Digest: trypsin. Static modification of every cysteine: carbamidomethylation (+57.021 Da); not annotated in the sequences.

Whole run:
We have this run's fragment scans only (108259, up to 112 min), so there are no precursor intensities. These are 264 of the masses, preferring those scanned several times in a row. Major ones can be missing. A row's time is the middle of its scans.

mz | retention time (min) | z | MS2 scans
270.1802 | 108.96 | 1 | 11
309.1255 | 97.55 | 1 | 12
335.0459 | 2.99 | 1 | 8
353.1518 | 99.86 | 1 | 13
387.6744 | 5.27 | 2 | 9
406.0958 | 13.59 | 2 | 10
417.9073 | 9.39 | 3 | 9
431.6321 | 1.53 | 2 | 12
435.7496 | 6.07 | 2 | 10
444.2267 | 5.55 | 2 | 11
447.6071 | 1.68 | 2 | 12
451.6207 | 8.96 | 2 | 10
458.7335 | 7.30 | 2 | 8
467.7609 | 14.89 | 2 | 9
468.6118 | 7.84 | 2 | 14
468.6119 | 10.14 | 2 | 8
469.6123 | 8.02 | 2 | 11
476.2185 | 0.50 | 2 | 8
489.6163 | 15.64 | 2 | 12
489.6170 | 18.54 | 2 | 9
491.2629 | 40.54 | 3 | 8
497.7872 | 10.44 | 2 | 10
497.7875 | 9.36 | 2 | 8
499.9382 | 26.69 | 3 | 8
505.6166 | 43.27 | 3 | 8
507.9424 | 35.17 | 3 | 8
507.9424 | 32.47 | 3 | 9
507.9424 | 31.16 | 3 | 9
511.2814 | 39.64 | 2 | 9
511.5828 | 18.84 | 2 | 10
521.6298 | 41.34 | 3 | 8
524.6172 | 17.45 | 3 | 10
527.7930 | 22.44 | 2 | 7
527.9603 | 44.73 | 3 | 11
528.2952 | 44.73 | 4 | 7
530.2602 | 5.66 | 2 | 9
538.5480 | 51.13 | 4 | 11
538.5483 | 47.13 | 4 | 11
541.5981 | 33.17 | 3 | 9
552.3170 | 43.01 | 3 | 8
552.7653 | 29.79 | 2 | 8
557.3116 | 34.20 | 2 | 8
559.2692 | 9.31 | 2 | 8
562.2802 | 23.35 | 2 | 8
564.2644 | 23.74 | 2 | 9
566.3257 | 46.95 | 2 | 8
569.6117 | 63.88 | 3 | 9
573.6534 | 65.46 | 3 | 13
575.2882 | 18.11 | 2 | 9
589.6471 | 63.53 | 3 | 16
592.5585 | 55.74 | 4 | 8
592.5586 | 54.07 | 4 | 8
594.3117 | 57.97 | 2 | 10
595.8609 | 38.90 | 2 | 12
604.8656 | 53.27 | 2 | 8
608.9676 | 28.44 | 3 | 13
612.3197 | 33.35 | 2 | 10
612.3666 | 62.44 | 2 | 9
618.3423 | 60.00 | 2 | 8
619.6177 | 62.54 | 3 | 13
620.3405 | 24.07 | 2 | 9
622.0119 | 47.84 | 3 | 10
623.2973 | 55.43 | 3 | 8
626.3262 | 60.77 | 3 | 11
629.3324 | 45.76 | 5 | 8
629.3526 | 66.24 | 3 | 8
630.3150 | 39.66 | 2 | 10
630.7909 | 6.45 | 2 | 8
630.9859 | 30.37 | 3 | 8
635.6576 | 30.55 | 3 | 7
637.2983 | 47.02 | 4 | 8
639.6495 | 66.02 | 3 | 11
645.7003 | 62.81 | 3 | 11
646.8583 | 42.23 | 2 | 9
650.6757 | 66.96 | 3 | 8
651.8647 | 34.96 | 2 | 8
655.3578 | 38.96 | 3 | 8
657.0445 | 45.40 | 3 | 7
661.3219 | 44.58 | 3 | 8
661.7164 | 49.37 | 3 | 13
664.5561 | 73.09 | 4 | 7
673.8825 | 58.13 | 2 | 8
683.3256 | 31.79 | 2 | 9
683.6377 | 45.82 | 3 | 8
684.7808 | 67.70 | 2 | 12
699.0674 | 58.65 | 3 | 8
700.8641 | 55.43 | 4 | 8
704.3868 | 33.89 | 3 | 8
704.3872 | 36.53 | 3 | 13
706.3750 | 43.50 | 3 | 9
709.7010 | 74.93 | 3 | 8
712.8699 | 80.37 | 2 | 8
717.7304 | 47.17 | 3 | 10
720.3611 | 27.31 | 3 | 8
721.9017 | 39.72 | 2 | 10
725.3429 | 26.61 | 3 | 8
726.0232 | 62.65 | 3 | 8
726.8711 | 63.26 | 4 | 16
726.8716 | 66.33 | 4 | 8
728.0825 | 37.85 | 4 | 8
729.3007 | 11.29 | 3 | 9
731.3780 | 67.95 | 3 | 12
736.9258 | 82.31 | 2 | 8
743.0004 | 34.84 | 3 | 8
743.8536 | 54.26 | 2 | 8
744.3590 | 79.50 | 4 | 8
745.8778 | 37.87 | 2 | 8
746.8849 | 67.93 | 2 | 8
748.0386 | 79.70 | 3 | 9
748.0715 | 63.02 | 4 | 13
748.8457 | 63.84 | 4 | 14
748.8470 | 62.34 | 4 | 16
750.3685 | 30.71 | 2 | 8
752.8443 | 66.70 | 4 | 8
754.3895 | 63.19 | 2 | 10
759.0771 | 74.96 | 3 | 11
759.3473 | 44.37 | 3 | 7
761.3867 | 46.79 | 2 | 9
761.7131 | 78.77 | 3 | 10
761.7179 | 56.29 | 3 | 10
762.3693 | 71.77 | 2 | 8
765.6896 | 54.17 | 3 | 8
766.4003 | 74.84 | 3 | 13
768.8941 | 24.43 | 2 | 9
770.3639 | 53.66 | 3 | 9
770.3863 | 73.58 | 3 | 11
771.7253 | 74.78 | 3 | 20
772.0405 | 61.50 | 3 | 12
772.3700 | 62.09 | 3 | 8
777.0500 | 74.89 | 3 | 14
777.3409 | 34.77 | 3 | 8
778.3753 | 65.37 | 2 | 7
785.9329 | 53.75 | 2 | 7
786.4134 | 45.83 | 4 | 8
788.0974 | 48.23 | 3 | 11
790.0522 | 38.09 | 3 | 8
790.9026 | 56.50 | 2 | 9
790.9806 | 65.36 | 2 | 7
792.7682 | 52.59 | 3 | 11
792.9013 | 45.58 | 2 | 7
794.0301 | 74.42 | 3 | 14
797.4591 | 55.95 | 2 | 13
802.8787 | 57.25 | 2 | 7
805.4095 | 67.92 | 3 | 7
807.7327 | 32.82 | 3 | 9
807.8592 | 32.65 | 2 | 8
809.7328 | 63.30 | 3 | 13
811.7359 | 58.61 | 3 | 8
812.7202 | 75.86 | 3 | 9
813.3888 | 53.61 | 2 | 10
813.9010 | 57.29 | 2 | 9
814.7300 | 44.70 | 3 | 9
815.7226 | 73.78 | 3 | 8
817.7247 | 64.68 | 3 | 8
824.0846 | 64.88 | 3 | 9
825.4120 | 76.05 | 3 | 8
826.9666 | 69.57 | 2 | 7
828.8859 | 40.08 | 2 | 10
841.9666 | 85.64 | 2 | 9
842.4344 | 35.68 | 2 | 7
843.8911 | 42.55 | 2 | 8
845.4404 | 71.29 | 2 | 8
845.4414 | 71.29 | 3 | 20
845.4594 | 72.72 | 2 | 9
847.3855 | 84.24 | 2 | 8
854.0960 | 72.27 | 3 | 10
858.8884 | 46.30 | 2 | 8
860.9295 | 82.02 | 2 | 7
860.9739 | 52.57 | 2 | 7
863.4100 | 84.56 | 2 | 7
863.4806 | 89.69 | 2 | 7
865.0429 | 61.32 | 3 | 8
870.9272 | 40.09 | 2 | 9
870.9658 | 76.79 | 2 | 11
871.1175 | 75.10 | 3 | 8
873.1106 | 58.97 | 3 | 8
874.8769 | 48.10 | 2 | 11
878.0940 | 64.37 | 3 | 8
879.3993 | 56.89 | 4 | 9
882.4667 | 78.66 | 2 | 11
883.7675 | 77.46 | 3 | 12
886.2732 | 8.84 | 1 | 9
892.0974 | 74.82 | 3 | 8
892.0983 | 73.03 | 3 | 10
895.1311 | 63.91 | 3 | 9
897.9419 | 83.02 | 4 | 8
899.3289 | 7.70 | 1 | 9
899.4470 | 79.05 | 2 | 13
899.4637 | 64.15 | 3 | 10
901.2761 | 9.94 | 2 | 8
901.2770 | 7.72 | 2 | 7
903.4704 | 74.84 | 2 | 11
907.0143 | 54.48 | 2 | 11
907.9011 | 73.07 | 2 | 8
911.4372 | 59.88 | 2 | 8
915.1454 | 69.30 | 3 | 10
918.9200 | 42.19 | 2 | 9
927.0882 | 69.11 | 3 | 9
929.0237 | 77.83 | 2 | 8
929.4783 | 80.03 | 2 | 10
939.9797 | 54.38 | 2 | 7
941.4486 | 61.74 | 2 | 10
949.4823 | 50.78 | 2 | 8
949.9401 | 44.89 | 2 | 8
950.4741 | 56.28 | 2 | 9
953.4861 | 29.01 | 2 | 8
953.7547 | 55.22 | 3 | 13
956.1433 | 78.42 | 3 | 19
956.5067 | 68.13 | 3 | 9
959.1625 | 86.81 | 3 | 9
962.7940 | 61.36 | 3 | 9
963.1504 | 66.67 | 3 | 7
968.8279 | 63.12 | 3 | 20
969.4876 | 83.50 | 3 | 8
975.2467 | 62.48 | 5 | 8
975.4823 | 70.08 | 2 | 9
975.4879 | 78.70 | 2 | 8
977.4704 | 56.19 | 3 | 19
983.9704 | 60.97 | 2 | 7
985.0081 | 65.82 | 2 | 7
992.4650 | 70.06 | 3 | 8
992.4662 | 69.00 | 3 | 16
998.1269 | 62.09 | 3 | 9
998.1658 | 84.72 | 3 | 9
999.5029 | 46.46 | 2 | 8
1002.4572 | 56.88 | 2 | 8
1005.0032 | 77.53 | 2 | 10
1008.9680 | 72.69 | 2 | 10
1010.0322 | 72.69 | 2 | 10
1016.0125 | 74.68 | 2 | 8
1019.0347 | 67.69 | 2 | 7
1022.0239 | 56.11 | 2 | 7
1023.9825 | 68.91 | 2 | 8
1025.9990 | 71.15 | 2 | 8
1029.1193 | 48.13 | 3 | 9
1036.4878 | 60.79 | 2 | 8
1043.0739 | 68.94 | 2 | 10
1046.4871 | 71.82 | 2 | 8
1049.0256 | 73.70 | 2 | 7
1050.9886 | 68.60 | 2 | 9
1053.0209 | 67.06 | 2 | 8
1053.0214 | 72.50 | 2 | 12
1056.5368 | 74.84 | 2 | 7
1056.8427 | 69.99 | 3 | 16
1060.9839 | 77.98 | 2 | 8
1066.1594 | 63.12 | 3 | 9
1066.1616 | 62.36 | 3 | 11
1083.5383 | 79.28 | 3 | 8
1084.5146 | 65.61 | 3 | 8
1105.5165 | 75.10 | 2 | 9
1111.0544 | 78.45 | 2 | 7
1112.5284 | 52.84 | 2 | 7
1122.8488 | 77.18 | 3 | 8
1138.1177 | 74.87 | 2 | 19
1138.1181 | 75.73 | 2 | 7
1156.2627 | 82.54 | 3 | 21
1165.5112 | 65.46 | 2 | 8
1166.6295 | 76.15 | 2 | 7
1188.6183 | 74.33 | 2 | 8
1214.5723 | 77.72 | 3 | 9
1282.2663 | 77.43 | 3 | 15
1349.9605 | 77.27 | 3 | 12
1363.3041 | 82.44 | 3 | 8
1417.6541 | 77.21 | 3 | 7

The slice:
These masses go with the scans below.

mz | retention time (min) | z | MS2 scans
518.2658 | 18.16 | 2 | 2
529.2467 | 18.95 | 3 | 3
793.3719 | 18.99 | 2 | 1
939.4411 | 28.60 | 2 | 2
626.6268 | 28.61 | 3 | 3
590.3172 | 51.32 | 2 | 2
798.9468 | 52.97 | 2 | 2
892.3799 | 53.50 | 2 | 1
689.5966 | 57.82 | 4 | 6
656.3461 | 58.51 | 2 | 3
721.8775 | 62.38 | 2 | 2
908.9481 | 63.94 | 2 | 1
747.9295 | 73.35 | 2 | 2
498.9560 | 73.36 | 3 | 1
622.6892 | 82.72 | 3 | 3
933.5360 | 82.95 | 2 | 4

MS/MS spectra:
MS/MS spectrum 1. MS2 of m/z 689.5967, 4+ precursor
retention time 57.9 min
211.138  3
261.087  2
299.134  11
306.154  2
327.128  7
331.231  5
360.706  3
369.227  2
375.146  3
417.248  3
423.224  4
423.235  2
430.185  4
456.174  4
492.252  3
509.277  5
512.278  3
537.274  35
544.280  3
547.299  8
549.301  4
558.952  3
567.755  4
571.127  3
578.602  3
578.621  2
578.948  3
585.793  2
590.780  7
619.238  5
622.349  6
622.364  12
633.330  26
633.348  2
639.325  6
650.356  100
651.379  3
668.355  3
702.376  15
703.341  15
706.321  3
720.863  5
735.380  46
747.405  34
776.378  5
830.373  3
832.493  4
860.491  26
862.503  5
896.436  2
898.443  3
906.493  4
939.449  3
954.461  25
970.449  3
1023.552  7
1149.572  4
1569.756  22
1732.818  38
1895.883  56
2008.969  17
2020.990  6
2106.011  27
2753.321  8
Annotation: 331.23 = y3 | 547.30 = y5 | 735.38 = y7 | 1149.57 = y11 | 639.33 = y12 2+ | 720.86 = y13 2+ | 1569.76 = y14 | 1732.82 = y15 | 1895.88 = y16 | 2008.97 = y17 | 2106.01 = y18 | 423.24 = b4 | 537.27 = b5 | 650.36 = b6 | 747.41 = b7 | 860.49 = b8 | 1023.55 = b9 | 512.28 = b9 2+ | 954.46 = b16 2+ | 2020.99 = b17 | 776.38 = y14-H2O 2+ | 939.45 = y16-H2O 2+ | 633.33 = b6-NH3 | 509.28 = a5 | 622.36 = a6 | 832.49 = a8 | 375.15 = internal STDA | 456.17 = internal YYE | 619.24 = internal YYEY
Top candidate: THLANLPIYYEYKEDGITSTDAIK
How sure: 99%
Could also be: none found

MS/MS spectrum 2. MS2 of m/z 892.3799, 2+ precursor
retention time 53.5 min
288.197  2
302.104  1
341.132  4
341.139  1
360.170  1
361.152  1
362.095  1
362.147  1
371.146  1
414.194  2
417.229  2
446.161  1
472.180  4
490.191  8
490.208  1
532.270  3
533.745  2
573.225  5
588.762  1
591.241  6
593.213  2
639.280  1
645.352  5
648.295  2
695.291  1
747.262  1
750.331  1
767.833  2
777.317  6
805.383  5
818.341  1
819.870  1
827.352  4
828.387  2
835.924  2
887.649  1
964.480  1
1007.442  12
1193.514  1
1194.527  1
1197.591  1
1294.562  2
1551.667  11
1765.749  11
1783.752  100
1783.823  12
Annotation: no ion series assigned
Top candidate: not identified

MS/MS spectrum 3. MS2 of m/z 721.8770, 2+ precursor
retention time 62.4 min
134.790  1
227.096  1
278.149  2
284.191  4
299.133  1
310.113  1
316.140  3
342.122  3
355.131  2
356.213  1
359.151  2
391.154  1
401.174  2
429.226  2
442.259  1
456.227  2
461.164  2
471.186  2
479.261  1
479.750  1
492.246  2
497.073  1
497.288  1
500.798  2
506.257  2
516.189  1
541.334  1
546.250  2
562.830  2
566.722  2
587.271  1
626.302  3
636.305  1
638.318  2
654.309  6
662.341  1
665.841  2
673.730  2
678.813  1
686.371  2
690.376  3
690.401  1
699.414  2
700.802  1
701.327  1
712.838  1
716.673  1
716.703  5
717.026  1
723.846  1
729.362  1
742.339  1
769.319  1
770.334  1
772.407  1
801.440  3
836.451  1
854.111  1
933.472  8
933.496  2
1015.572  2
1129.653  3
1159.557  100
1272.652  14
Annotation: 278.15 = y2 | 506.26 = y4 | 690.38 = y6 | 933.47 = y8 | 1159.56 = y10 | 1272.65 = y11 | 284.19 = b3
Top candidate: GIIPEDQAIDLMK
How sure: 99%
Could also be: none found

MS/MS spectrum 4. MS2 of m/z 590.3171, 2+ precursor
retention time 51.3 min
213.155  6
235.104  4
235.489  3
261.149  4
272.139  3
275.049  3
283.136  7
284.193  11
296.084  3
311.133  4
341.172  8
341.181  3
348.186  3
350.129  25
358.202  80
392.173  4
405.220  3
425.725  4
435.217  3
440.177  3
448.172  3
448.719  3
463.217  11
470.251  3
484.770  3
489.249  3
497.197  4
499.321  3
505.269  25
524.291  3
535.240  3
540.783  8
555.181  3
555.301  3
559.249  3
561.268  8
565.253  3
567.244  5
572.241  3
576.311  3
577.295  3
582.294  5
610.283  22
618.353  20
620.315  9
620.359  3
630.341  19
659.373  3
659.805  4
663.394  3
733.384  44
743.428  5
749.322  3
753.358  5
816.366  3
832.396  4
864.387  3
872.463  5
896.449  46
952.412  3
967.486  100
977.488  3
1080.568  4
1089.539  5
Annotation: 261.15 = y2 | 358.20 = y3 | 505.27 = y4 | 618.35 = y5 | 733.38 = y6 | 896.45 = y7 | 448.72 = y7 2+ | 967.49 = y8 | 1080.57 = y9 | 540.78 = y9 2+ | 213.16 = b2 | 284.19 = b3 | 341.18 = y3-NH3 | 235.10 = internal AY | 348.19 = internal IAY | 350.13 = internal AYD
Top candidate: VIAYDLFPNK
How sure: 99%
Could also be: none found

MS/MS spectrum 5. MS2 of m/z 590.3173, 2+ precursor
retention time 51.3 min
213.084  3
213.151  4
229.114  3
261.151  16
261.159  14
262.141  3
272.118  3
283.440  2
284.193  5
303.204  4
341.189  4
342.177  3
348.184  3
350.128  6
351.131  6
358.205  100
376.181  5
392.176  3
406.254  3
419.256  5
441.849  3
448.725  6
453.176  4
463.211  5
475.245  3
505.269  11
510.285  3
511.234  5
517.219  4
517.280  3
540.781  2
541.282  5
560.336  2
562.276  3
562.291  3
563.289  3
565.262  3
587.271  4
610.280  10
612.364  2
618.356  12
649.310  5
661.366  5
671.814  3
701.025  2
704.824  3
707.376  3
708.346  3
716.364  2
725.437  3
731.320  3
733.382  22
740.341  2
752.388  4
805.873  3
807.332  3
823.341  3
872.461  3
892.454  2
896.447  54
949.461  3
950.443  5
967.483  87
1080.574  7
Same precursor as scan 4 and at about the same time. Shared peaks include that scan's y4, y5, y6, y7, y7 2+, y8, y9 and y9 2+.
Annotation: 261.16 = y2 | 358.21 = y3 | 505.27 = y4 | 618.36 = y5 | 733.38 = y6 | 896.45 = y7 | 448.73 = y7 2+ | 967.48 = y8 | 1080.57 = y9 | 540.78 = y9 2+ | 284.19 = b3 | 562.29 = b5 | 716.36 = y6-NH3 | 949.46 = y8-H2O | 950.44 = y8-NH3 | 475.25 = y8-H2O 2+ | 376.18 = internal DLF | 392.18 = internal YDL
Top candidate: VIAYDLFPNK
How sure: 99%
Could also be: none found

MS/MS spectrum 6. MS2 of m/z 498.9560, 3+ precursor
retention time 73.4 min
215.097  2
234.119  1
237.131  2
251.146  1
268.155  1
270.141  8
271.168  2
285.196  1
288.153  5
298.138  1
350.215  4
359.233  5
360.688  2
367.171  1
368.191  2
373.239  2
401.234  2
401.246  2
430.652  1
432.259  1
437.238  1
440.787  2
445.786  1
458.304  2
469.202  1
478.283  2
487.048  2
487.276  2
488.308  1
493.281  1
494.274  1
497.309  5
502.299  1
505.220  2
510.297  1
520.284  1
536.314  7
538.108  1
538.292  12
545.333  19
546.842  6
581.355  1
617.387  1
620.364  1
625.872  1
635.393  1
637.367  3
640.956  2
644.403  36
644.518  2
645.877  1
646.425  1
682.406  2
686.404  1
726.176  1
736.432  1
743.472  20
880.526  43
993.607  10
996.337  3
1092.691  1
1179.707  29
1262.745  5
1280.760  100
Annotation: 359.23 = y3 | 458.30 = y4 | 545.33 = y5 | 644.40 = y6 | 743.47 = y7 | 880.53 = y8 | 993.61 = y9 | 497.31 = y9 2+ | 1092.69 = y10 | 546.84 = y10 2+ | 1179.71 = y11 | 1280.76 = y12 | 215.10 = b2 | 432.26 = y8-NH3 2+ | 488.31 = y9-H2O 2+ | 581.36 = y11-H2O 2+ | 1262.75 = y12-H2O | 298.14 = b3-H2O | 288.15 = a3 | 493.28 = precursor-NH3 3+ | 237.13 = internal HV | 251.15 = internal IH | 350.22 = internal VIH | 401.23 = internal TSVI
Top candidate: DVTSVIHVVSVAIR
How sure: 99%
Could also be: none found

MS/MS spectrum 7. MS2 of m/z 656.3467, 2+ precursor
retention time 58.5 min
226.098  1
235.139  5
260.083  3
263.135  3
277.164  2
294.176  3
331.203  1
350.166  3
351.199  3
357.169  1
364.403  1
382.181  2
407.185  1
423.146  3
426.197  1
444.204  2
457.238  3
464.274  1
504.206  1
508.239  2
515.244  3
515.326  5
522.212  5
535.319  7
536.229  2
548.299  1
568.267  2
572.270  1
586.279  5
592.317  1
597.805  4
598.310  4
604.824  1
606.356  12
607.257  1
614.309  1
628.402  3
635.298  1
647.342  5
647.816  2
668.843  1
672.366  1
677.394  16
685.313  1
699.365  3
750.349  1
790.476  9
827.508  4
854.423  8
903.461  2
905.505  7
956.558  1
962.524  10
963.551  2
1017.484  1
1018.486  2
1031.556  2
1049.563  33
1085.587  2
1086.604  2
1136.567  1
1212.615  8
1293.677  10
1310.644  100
Annotation: 294.18 = y2 | 351.20 = y3 | 464.27 = y4 | 535.32 = y5 | 606.36 = y6 | 677.39 = y7 | 790.48 = y8 | 905.51 = y9 | 962.52 = y10 | 1049.56 = y11 | 1212.62 = y12 | 263.14 = b2 | 350.17 = b3 | 407.19 = b4 | 522.21 = b5 | 635.30 = b6 | 1031.56 = y11-H2O | 597.81 = y12-H2O 2+ | 598.31 = y12-NH3 2+ | 504.21 = b5-H2O | 235.14 = a2 | 647.34 = precursor-H2O 2+ | 260.08 = internal SGD | 423.15 = internal YSGD
Top candidate: VYSGDIAAAIGFK
How sure: 99%
Could also be: none found

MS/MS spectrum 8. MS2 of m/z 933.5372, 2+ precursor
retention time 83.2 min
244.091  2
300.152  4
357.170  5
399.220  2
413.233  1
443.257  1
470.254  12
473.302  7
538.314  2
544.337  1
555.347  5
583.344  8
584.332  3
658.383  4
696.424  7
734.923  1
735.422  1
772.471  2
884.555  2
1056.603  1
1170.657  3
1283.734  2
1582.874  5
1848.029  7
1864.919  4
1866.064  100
Annotation: 473.30 = y4 | 544.34 = y5 | 658.38 = y6 | 884.56 = y8 | 1056.60 = y10 | 1170.66 = y11 | 1283.73 = y12 | 1582.87 = y15 | 399.22 = b4 | 470.25 = b5 | 583.34 = b6 | 696.42 = b7 | 555.35 = a6 | 1866.06 = precursor | 300.15 = internal IDA
Top candidate: GIIDAILNGDILNAPTKK
How sure: 99%
Could also be: none found

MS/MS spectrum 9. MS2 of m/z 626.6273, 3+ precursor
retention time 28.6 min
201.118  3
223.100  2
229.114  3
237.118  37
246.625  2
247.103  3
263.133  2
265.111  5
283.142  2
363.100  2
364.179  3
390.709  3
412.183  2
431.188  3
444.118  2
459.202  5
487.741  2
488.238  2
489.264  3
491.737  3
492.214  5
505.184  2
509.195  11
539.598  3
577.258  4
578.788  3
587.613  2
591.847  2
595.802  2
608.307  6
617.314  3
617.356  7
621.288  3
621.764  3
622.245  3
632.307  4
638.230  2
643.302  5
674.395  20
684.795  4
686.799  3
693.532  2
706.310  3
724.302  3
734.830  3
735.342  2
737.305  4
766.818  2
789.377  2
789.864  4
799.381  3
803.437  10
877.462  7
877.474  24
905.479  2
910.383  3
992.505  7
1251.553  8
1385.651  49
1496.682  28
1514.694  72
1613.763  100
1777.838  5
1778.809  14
Annotation: 489.26 = y4 | 617.36 = y5 | 877.47 = y7 | 992.51 = y8 | 1385.65 = y11 | 1514.69 = y12 | 1613.76 = y13 | 488.24 = y8-NH3 2+ | 1496.68 = y12-H2O | 247.10 = b2-H2O | 686.80 = b11-NH3 2+
Top candidate: TYVETEYDPYKNEVK
How sure: 99%
Could also be: none found

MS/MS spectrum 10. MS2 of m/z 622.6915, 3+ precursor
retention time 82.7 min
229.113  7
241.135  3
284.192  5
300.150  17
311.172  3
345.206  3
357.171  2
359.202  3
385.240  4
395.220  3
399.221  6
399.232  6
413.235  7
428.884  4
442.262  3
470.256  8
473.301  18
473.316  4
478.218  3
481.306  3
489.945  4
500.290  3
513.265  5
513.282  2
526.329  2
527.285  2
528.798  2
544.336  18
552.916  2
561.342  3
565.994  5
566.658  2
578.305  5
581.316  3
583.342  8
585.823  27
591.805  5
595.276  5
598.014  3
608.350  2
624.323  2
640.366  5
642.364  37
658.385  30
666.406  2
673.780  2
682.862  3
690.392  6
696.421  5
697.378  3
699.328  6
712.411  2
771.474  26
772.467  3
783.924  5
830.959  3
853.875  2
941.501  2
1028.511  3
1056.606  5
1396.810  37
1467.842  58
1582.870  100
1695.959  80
Same neutral mass as scan 8, at another charge and at about the same time. Recurring here: scan 8's b5, b6, b7, y4, y5, y6, y10 and y15.
Annotation: 473.30 = y4 | 544.34 = y5 | 658.39 = y6 | 771.47 = y7 | 500.29 = y9 2+ | 1056.61 = y10 | 528.80 = y10 2+ | 585.82 = y11 2+ | 642.36 = y12 2+ | 1396.81 = y13 | 1467.84 = y14 | 1582.87 = y15 | 1695.96 = y16 | 284.19 = b3 | 399.22 = b4 | 470.26 = b5 | 583.34 = b6 | 696.42 = b7 | 526.33 = y5-H2O | 640.37 = y6-H2O | 690.39 = y13-NH3 2+ | 442.26 = a5 | 413.24 = internal IIDA
Top candidate: GIIDAILNGDILNAPTKK
How sure: 99%
Could also be: none found

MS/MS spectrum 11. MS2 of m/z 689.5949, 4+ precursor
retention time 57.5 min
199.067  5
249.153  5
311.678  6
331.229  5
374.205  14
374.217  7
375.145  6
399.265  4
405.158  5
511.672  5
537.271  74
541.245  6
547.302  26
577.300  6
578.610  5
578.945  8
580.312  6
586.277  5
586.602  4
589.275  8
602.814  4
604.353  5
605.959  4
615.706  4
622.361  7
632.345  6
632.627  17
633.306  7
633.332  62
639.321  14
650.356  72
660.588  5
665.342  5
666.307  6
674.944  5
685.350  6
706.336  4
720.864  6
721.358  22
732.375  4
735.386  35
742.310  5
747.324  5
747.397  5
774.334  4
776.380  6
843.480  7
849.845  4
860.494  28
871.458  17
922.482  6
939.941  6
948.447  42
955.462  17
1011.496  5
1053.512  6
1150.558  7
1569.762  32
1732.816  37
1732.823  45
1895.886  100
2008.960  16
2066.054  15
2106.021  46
Same precursor as scan 1 and at about the same time. Recurring here: scan 1's y7, y12 2+, y13 2+, y14, y15, y16, y17 and y18.
Annotation: 331.23 = y3 | 547.30 = y5 | 735.39 = y7 | 639.32 = y12 2+ | 720.86 = y13 2+ | 1569.76 = y14 | 1732.82 = y15 | 1895.89 = y16 | 948.45 = y16 2+ | 632.63 = y16 3+ | 2008.96 = y17 | 2106.02 = y18 | 1053.51 = y18 2+ | 537.27 = b5 | 650.36 = b6 | 747.40 = b7 | 374.21 = b7 2+ | 860.49 = b8 | 776.38 = y14-H2O 2+ | 939.94 = y16-NH3 2+ | 632.35 = b6-H2O | 633.33 = b6-NH3 | 843.48 = b8-NH3 | 622.36 = a6 | 685.35 = precursor-NH3 4+ | 405.16 = internal TSTD | 666.31 = internal PIYYE
Top candidate: THLANLPIYYEYKEDGITSTDAIK
How sure: 90%
Could also be: none found

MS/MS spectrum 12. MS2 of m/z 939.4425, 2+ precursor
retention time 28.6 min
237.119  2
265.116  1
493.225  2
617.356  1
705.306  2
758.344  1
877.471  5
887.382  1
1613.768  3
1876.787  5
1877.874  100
Same neutral mass as scan 9, at another charge and at about the same time. Recurring here: that scan's y5, y7 and y13.
Annotation: 617.36 = y5 | 877.47 = y7 | 1613.77 = y13 | 265.12 = b2 | 493.23 = b4 | 705.31 = b6-H2O | 237.12 = a2 | 1877.87 = precursor
Top candidate: TYVETEYDPYKNEVK
How sure: 90%
Could also be: none found

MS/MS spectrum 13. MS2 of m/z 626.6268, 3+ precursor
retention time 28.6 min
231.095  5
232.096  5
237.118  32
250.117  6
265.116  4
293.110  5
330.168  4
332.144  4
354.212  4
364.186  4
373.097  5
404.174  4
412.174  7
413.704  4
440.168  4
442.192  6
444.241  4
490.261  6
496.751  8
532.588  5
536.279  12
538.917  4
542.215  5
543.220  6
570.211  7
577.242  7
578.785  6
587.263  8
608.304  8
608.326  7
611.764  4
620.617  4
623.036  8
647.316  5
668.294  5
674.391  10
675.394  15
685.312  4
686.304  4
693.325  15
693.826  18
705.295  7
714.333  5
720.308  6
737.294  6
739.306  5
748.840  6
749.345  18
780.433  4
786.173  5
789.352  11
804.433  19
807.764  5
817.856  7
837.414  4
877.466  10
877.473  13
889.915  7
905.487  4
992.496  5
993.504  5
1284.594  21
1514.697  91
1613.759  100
The same precursor as scan 9 and at about the same time. Recurring here: scan 9's y7, y8, y12 and y13.
Annotation: 780.43 = y6 | 877.47 = y7 | 992.50 = y8 | 496.75 = y8 2+ | 1284.59 = y10 | 693.33 = y11 2+ | 1514.70 = y12 | 1613.76 = y13 | 265.12 = b2 | 364.19 = b3 | 748.84 = y12-H2O 2+ | 749.35 = y12-NH3 2+ | 705.30 = b6-H2O | 686.30 = b11-H2O 2+ | 237.12 = a2 | 620.62 = precursor-H2O 3+ | 231.10 = internal ET | 293.11 = internal EY | 693.83 = y11 2+ isotope | 993.50 = y8 isotope
Top candidate: TYVETEYDPYKNEVK
How sure: 99%
Could also be: none found

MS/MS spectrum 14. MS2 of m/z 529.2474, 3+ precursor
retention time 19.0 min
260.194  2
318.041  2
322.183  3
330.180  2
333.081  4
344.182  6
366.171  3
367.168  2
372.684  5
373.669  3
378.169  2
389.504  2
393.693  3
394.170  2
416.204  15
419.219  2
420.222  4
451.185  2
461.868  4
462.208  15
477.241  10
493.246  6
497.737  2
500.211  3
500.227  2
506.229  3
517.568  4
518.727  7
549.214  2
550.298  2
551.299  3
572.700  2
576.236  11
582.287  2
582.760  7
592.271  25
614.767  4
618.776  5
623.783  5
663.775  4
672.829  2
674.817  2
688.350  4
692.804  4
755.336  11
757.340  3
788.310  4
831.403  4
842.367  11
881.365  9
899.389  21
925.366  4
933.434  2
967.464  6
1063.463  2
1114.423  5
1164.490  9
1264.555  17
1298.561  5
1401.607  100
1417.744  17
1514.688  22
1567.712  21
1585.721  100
Annotation: 260.19 = y2 | 420.22 = y3 | 477.24 = y4 | 592.27 = y5 | 755.34 = y6 | 378.17 = y6 2+ | 842.37 = y7 | 899.39 = y8 | 518.73 = y9 2+ | 576.24 = y10 2+ | 1264.56 = y11 | 1401.61 = y12 | 1514.69 = y13 | 322.18 = b3 | 550.30 = b5 | 344.18 = b6 2+ | 372.68 = b7 2+ | 831.40 = b8 | 416.20 = b8 2+ | 497.74 = b9 2+ | 663.78 = b12 2+ | 881.37 = y8-H2O | 623.78 = y11-H2O 2+ | 692.80 = y12-NH3 2+ | 1585.72 = precursor | 333.08 = internal DGC
Top candidate: ALHLDHGSYDGCLK
How sure: 99%
Could also be: none found

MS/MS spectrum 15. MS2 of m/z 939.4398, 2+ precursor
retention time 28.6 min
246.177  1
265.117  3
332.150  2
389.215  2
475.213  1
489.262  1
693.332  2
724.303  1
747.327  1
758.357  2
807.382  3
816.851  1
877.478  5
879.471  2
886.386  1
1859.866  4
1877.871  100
The same neutral mass as scan 13, at another charge and at about the same time. Shared peaks include scan 13's b2, y7 and y11 2+.
Annotation: 246.18 = y2 | 489.26 = y4 | 877.48 = y7 | 693.33 = y11 2+ | 807.38 = y13 2+ | 265.12 = b2 | 886.39 = b7 | 816.85 = b13 2+ | 475.21 = b4-H2O | 1877.87 = precursor
Top candidate: TYVETEYDPYKNEVK
How sure: 90%
Could also be: none found

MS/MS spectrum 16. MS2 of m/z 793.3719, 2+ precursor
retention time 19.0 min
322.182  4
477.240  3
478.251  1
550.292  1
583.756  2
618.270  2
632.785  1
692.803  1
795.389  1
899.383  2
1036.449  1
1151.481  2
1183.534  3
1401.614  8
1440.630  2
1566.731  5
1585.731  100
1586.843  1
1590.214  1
Same neutral mass as scan 14, in a different charge state and at about the same time. The peaks in common include that scan's b3, b5, y4, y8 and y12.
Annotation: 477.24 = y4 | 899.38 = y8 | 1036.45 = y9 | 1151.48 = y10 | 632.79 = y11 2+ | 1401.61 = y12 | 322.18 = b3 | 550.29 = b5 | 583.76 = b11 2+ | 692.80 = y12-NH3 2+ | 1585.73 = precursor
Top candidate: ALHLDHGSYDGCLK
How sure: 99%
Could also be: none found

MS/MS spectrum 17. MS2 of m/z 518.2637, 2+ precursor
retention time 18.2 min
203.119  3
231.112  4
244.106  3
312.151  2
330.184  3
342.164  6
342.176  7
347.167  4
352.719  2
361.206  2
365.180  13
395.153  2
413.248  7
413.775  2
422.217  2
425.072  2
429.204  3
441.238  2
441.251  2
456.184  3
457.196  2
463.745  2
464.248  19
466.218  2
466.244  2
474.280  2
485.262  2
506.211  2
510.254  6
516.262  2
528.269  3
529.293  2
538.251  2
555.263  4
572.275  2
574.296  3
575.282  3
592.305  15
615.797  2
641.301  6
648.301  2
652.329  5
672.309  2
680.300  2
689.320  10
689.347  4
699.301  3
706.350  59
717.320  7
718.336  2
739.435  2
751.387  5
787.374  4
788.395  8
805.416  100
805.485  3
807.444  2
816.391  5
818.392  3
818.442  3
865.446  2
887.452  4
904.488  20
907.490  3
Annotation: 365.18 = y3 | 464.25 = y4 | 592.31 = y5 | 706.35 = y6 | 805.42 = y7 | 904.49 = y8 | 231.11 = b2 | 330.18 = b3 | 572.28 = b5 | 347.17 = y3-H2O | 574.30 = y5-H2O | 575.28 = y5-NH3 | 689.32 = y6-NH3 | 788.40 = y7-NH3 | 887.45 = y8-NH3 | 555.26 = b5-NH3 | 203.12 = a2 | 342.18 = internal VNQ | 429.20 = internal NQVS | 441.24 = internal VVNQ
Top candidate: MVVNQVSMK
How sure: 99%
Could also be: none found

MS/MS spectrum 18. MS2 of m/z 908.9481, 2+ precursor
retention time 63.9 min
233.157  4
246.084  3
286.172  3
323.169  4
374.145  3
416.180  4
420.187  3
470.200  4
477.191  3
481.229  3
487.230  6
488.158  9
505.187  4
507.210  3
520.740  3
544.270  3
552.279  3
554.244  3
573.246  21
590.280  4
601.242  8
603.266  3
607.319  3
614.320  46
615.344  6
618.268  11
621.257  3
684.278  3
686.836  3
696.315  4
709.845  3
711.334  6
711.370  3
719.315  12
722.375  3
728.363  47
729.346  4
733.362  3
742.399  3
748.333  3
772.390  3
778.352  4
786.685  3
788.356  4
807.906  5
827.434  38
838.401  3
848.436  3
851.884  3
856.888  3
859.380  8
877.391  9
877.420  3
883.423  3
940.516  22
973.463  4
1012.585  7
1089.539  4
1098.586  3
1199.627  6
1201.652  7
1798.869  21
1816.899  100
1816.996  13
Annotation: 614.32 = y5 | 728.36 = y6 | 827.43 = y7 | 940.52 = y8 | 1098.59 = y10 | 1199.63 = y11 | 742.40 = y14 2+ | 807.91 = y15 2+ | 505.19 = b5 | 618.27 = b6 | 719.32 = b7 | 877.39 = b9 | 1089.54 = b11 | 711.33 = y6-NH3 | 488.16 = b5-NH3 | 601.24 = b6-NH3 | 859.38 = b9-H2O | 477.19 = a5 | 590.28 = a6 | 1816.90 = precursor
Top candidate: AMMNGLTSAIVNPNDLR
How sure: 99%
Could also be: none found

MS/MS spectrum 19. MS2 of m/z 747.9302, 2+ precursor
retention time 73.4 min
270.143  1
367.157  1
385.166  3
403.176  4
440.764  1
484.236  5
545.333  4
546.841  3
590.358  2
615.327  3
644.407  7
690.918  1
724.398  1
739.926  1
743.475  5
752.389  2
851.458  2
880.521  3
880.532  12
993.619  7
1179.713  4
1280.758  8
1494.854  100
Same neutral mass as scan 6, in a different charge state and at about the same time. Shared peaks include that scan's y5, y6, y7, y8, y9, y10 2+, y11 and y12.
Annotation: 545.33 = y5 | 644.41 = y6 | 743.48 = y7 | 880.53 = y8 | 440.76 = y8 2+ | 993.62 = y9 | 546.84 = y10 2+ | 1179.71 = y11 | 590.36 = y11 2+ | 1280.76 = y12 | 403.18 = b4 | 615.33 = b6 | 752.39 = b7 | 851.46 = b8 | 385.17 = b4-H2O | 484.24 = b5-H2O | 724.40 = a7 | 1494.85 = precursor
Top candidate: DVTSVIHVVSVAIR
How sure: 99%
Could also be: none found

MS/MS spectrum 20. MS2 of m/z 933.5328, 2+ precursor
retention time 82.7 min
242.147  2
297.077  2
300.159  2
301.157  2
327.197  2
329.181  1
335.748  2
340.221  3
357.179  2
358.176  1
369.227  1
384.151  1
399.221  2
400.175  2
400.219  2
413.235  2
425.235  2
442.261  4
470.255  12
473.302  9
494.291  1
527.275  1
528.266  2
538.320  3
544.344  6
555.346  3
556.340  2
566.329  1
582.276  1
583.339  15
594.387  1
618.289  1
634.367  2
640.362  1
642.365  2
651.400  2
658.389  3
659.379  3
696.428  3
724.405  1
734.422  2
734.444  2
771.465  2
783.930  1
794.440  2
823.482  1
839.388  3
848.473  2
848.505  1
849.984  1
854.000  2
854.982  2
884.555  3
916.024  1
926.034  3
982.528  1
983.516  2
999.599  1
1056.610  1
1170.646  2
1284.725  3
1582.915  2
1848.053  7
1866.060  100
Same neutral mass as scan 10, at another charge and at about the same time. Recurring here: scan 10's b6, b7, y4, y5, y6, y7, y10 and y12 2+.
Annotation: 473.30 = y4 | 544.34 = y5 | 658.39 = y6 | 771.47 = y7 | 884.56 = y8 | 999.60 = y9 | 1056.61 = y10 | 1170.65 = y11 | 642.37 = y12 2+ | 734.42 = y14 2+ | 848.47 = y16 2+ | 399.22 = b4 | 470.26 = b5 | 583.34 = b6 | 696.43 = b7 | 982.53 = b10 | 442.26 = a5 | 555.35 = a6 | 1866.06 = precursor | 413.24 = internal IIDA
Top candidate: GIIDAILNGDILNAPTKK
How sure: 99%
Could also be: none found

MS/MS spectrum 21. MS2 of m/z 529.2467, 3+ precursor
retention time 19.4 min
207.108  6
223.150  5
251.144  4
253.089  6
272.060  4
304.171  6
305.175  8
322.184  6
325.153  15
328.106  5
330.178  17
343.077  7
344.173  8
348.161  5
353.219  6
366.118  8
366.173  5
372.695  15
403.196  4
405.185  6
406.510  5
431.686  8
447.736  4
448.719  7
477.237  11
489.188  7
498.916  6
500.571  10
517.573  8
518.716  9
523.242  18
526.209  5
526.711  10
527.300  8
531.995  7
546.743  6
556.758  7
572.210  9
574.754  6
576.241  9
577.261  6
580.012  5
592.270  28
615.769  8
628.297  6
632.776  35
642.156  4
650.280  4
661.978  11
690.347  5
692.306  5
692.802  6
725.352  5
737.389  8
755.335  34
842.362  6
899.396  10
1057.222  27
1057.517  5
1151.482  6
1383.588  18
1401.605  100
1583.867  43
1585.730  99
The same precursor as scan 14 and at about the same time. Recurring here: scan 14's y4, y5, y6, y7, y8, y9 2+, y10 2+ and y12.
Annotation: 477.24 = y4 | 592.27 = y5 | 755.34 = y6 | 842.36 = y7 | 899.40 = y8 | 518.72 = y9 2+ | 1151.48 = y10 | 576.24 = y10 2+ | 632.78 = y11 2+ | 1401.61 = y12 | 322.18 = b3 | 344.17 = b6 2+ | 372.70 = b7 2+ | 403.20 = y3-NH3 | 1383.59 = y12-H2O | 692.31 = y12-H2O 2+ | 692.80 = y12-NH3 2+ | 304.17 = b3-H2O | 574.75 = b11-H2O 2+ | 523.24 = precursor-H2O 3+ | 1585.73 = precursor | 366.17 = internal HLD
Top candidate: ALHLDHGSYDGCLK
How sure: 99%
Could also be: none found

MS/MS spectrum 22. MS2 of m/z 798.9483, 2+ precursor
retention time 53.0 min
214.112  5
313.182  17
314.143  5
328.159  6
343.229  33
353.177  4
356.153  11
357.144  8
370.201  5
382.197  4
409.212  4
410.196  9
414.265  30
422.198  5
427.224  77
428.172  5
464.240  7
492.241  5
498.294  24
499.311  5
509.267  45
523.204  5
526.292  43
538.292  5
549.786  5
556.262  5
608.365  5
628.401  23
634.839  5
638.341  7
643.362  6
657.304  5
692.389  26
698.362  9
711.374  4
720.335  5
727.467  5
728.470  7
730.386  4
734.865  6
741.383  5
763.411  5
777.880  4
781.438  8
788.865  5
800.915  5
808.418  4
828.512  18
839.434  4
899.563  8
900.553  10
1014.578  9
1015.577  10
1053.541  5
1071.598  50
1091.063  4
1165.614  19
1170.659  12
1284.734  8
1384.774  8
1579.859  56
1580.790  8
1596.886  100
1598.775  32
Annotation: 343.23 = y3 | 414.27 = y4 | 628.40 = y6 | 727.47 = y7 | 828.51 = y8 | 899.56 = y9 | 1014.58 = y10 | 1071.60 = y11 | 1170.66 = y12 | 1284.73 = y13 | 692.39 = y14 2+ | 313.18 = b3 | 427.22 = b4 | 526.29 = b5 | 409.21 = b4-H2O | 410.20 = b4-NH3 | 509.27 = b5-NH3 | 1165.61 = b12-H2O | 1596.89 = precursor | 328.16 = internal NVN | 1015.58 = y10 isotope
Top candidate: VNVNVGDATVTLAPVK
How sure: 99%
Could also be: none found

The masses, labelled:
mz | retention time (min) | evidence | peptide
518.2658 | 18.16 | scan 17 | MVVNQVSMK
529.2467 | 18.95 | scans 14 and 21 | ALHLDHGSYDGCLK
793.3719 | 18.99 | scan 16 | ALHLDHGSYDGCLK
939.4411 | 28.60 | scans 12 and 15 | TYVETEYDPYKNEVK
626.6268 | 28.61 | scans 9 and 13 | TYVETEYDPYKNEVK
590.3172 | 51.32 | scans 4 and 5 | VIAYDLFPNK
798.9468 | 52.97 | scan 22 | VNVNVGDATVTLAPVK
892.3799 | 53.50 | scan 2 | not assigned
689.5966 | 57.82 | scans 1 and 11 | THLANLPIYYEYKEDGITSTDAIK
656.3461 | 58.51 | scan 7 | VYSGDIAAAIGFK
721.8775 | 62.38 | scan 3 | GIIPEDQAIDLMK
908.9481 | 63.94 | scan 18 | AMMNGLTSAIVNPNDLR
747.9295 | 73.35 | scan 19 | DVTSVIHVVSVAIR
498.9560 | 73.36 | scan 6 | DVTSVIHVVSVAIR
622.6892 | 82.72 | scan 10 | GIIDAILNGDILNAPTKK
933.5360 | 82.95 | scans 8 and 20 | GIIDAILNGDILNAPTKK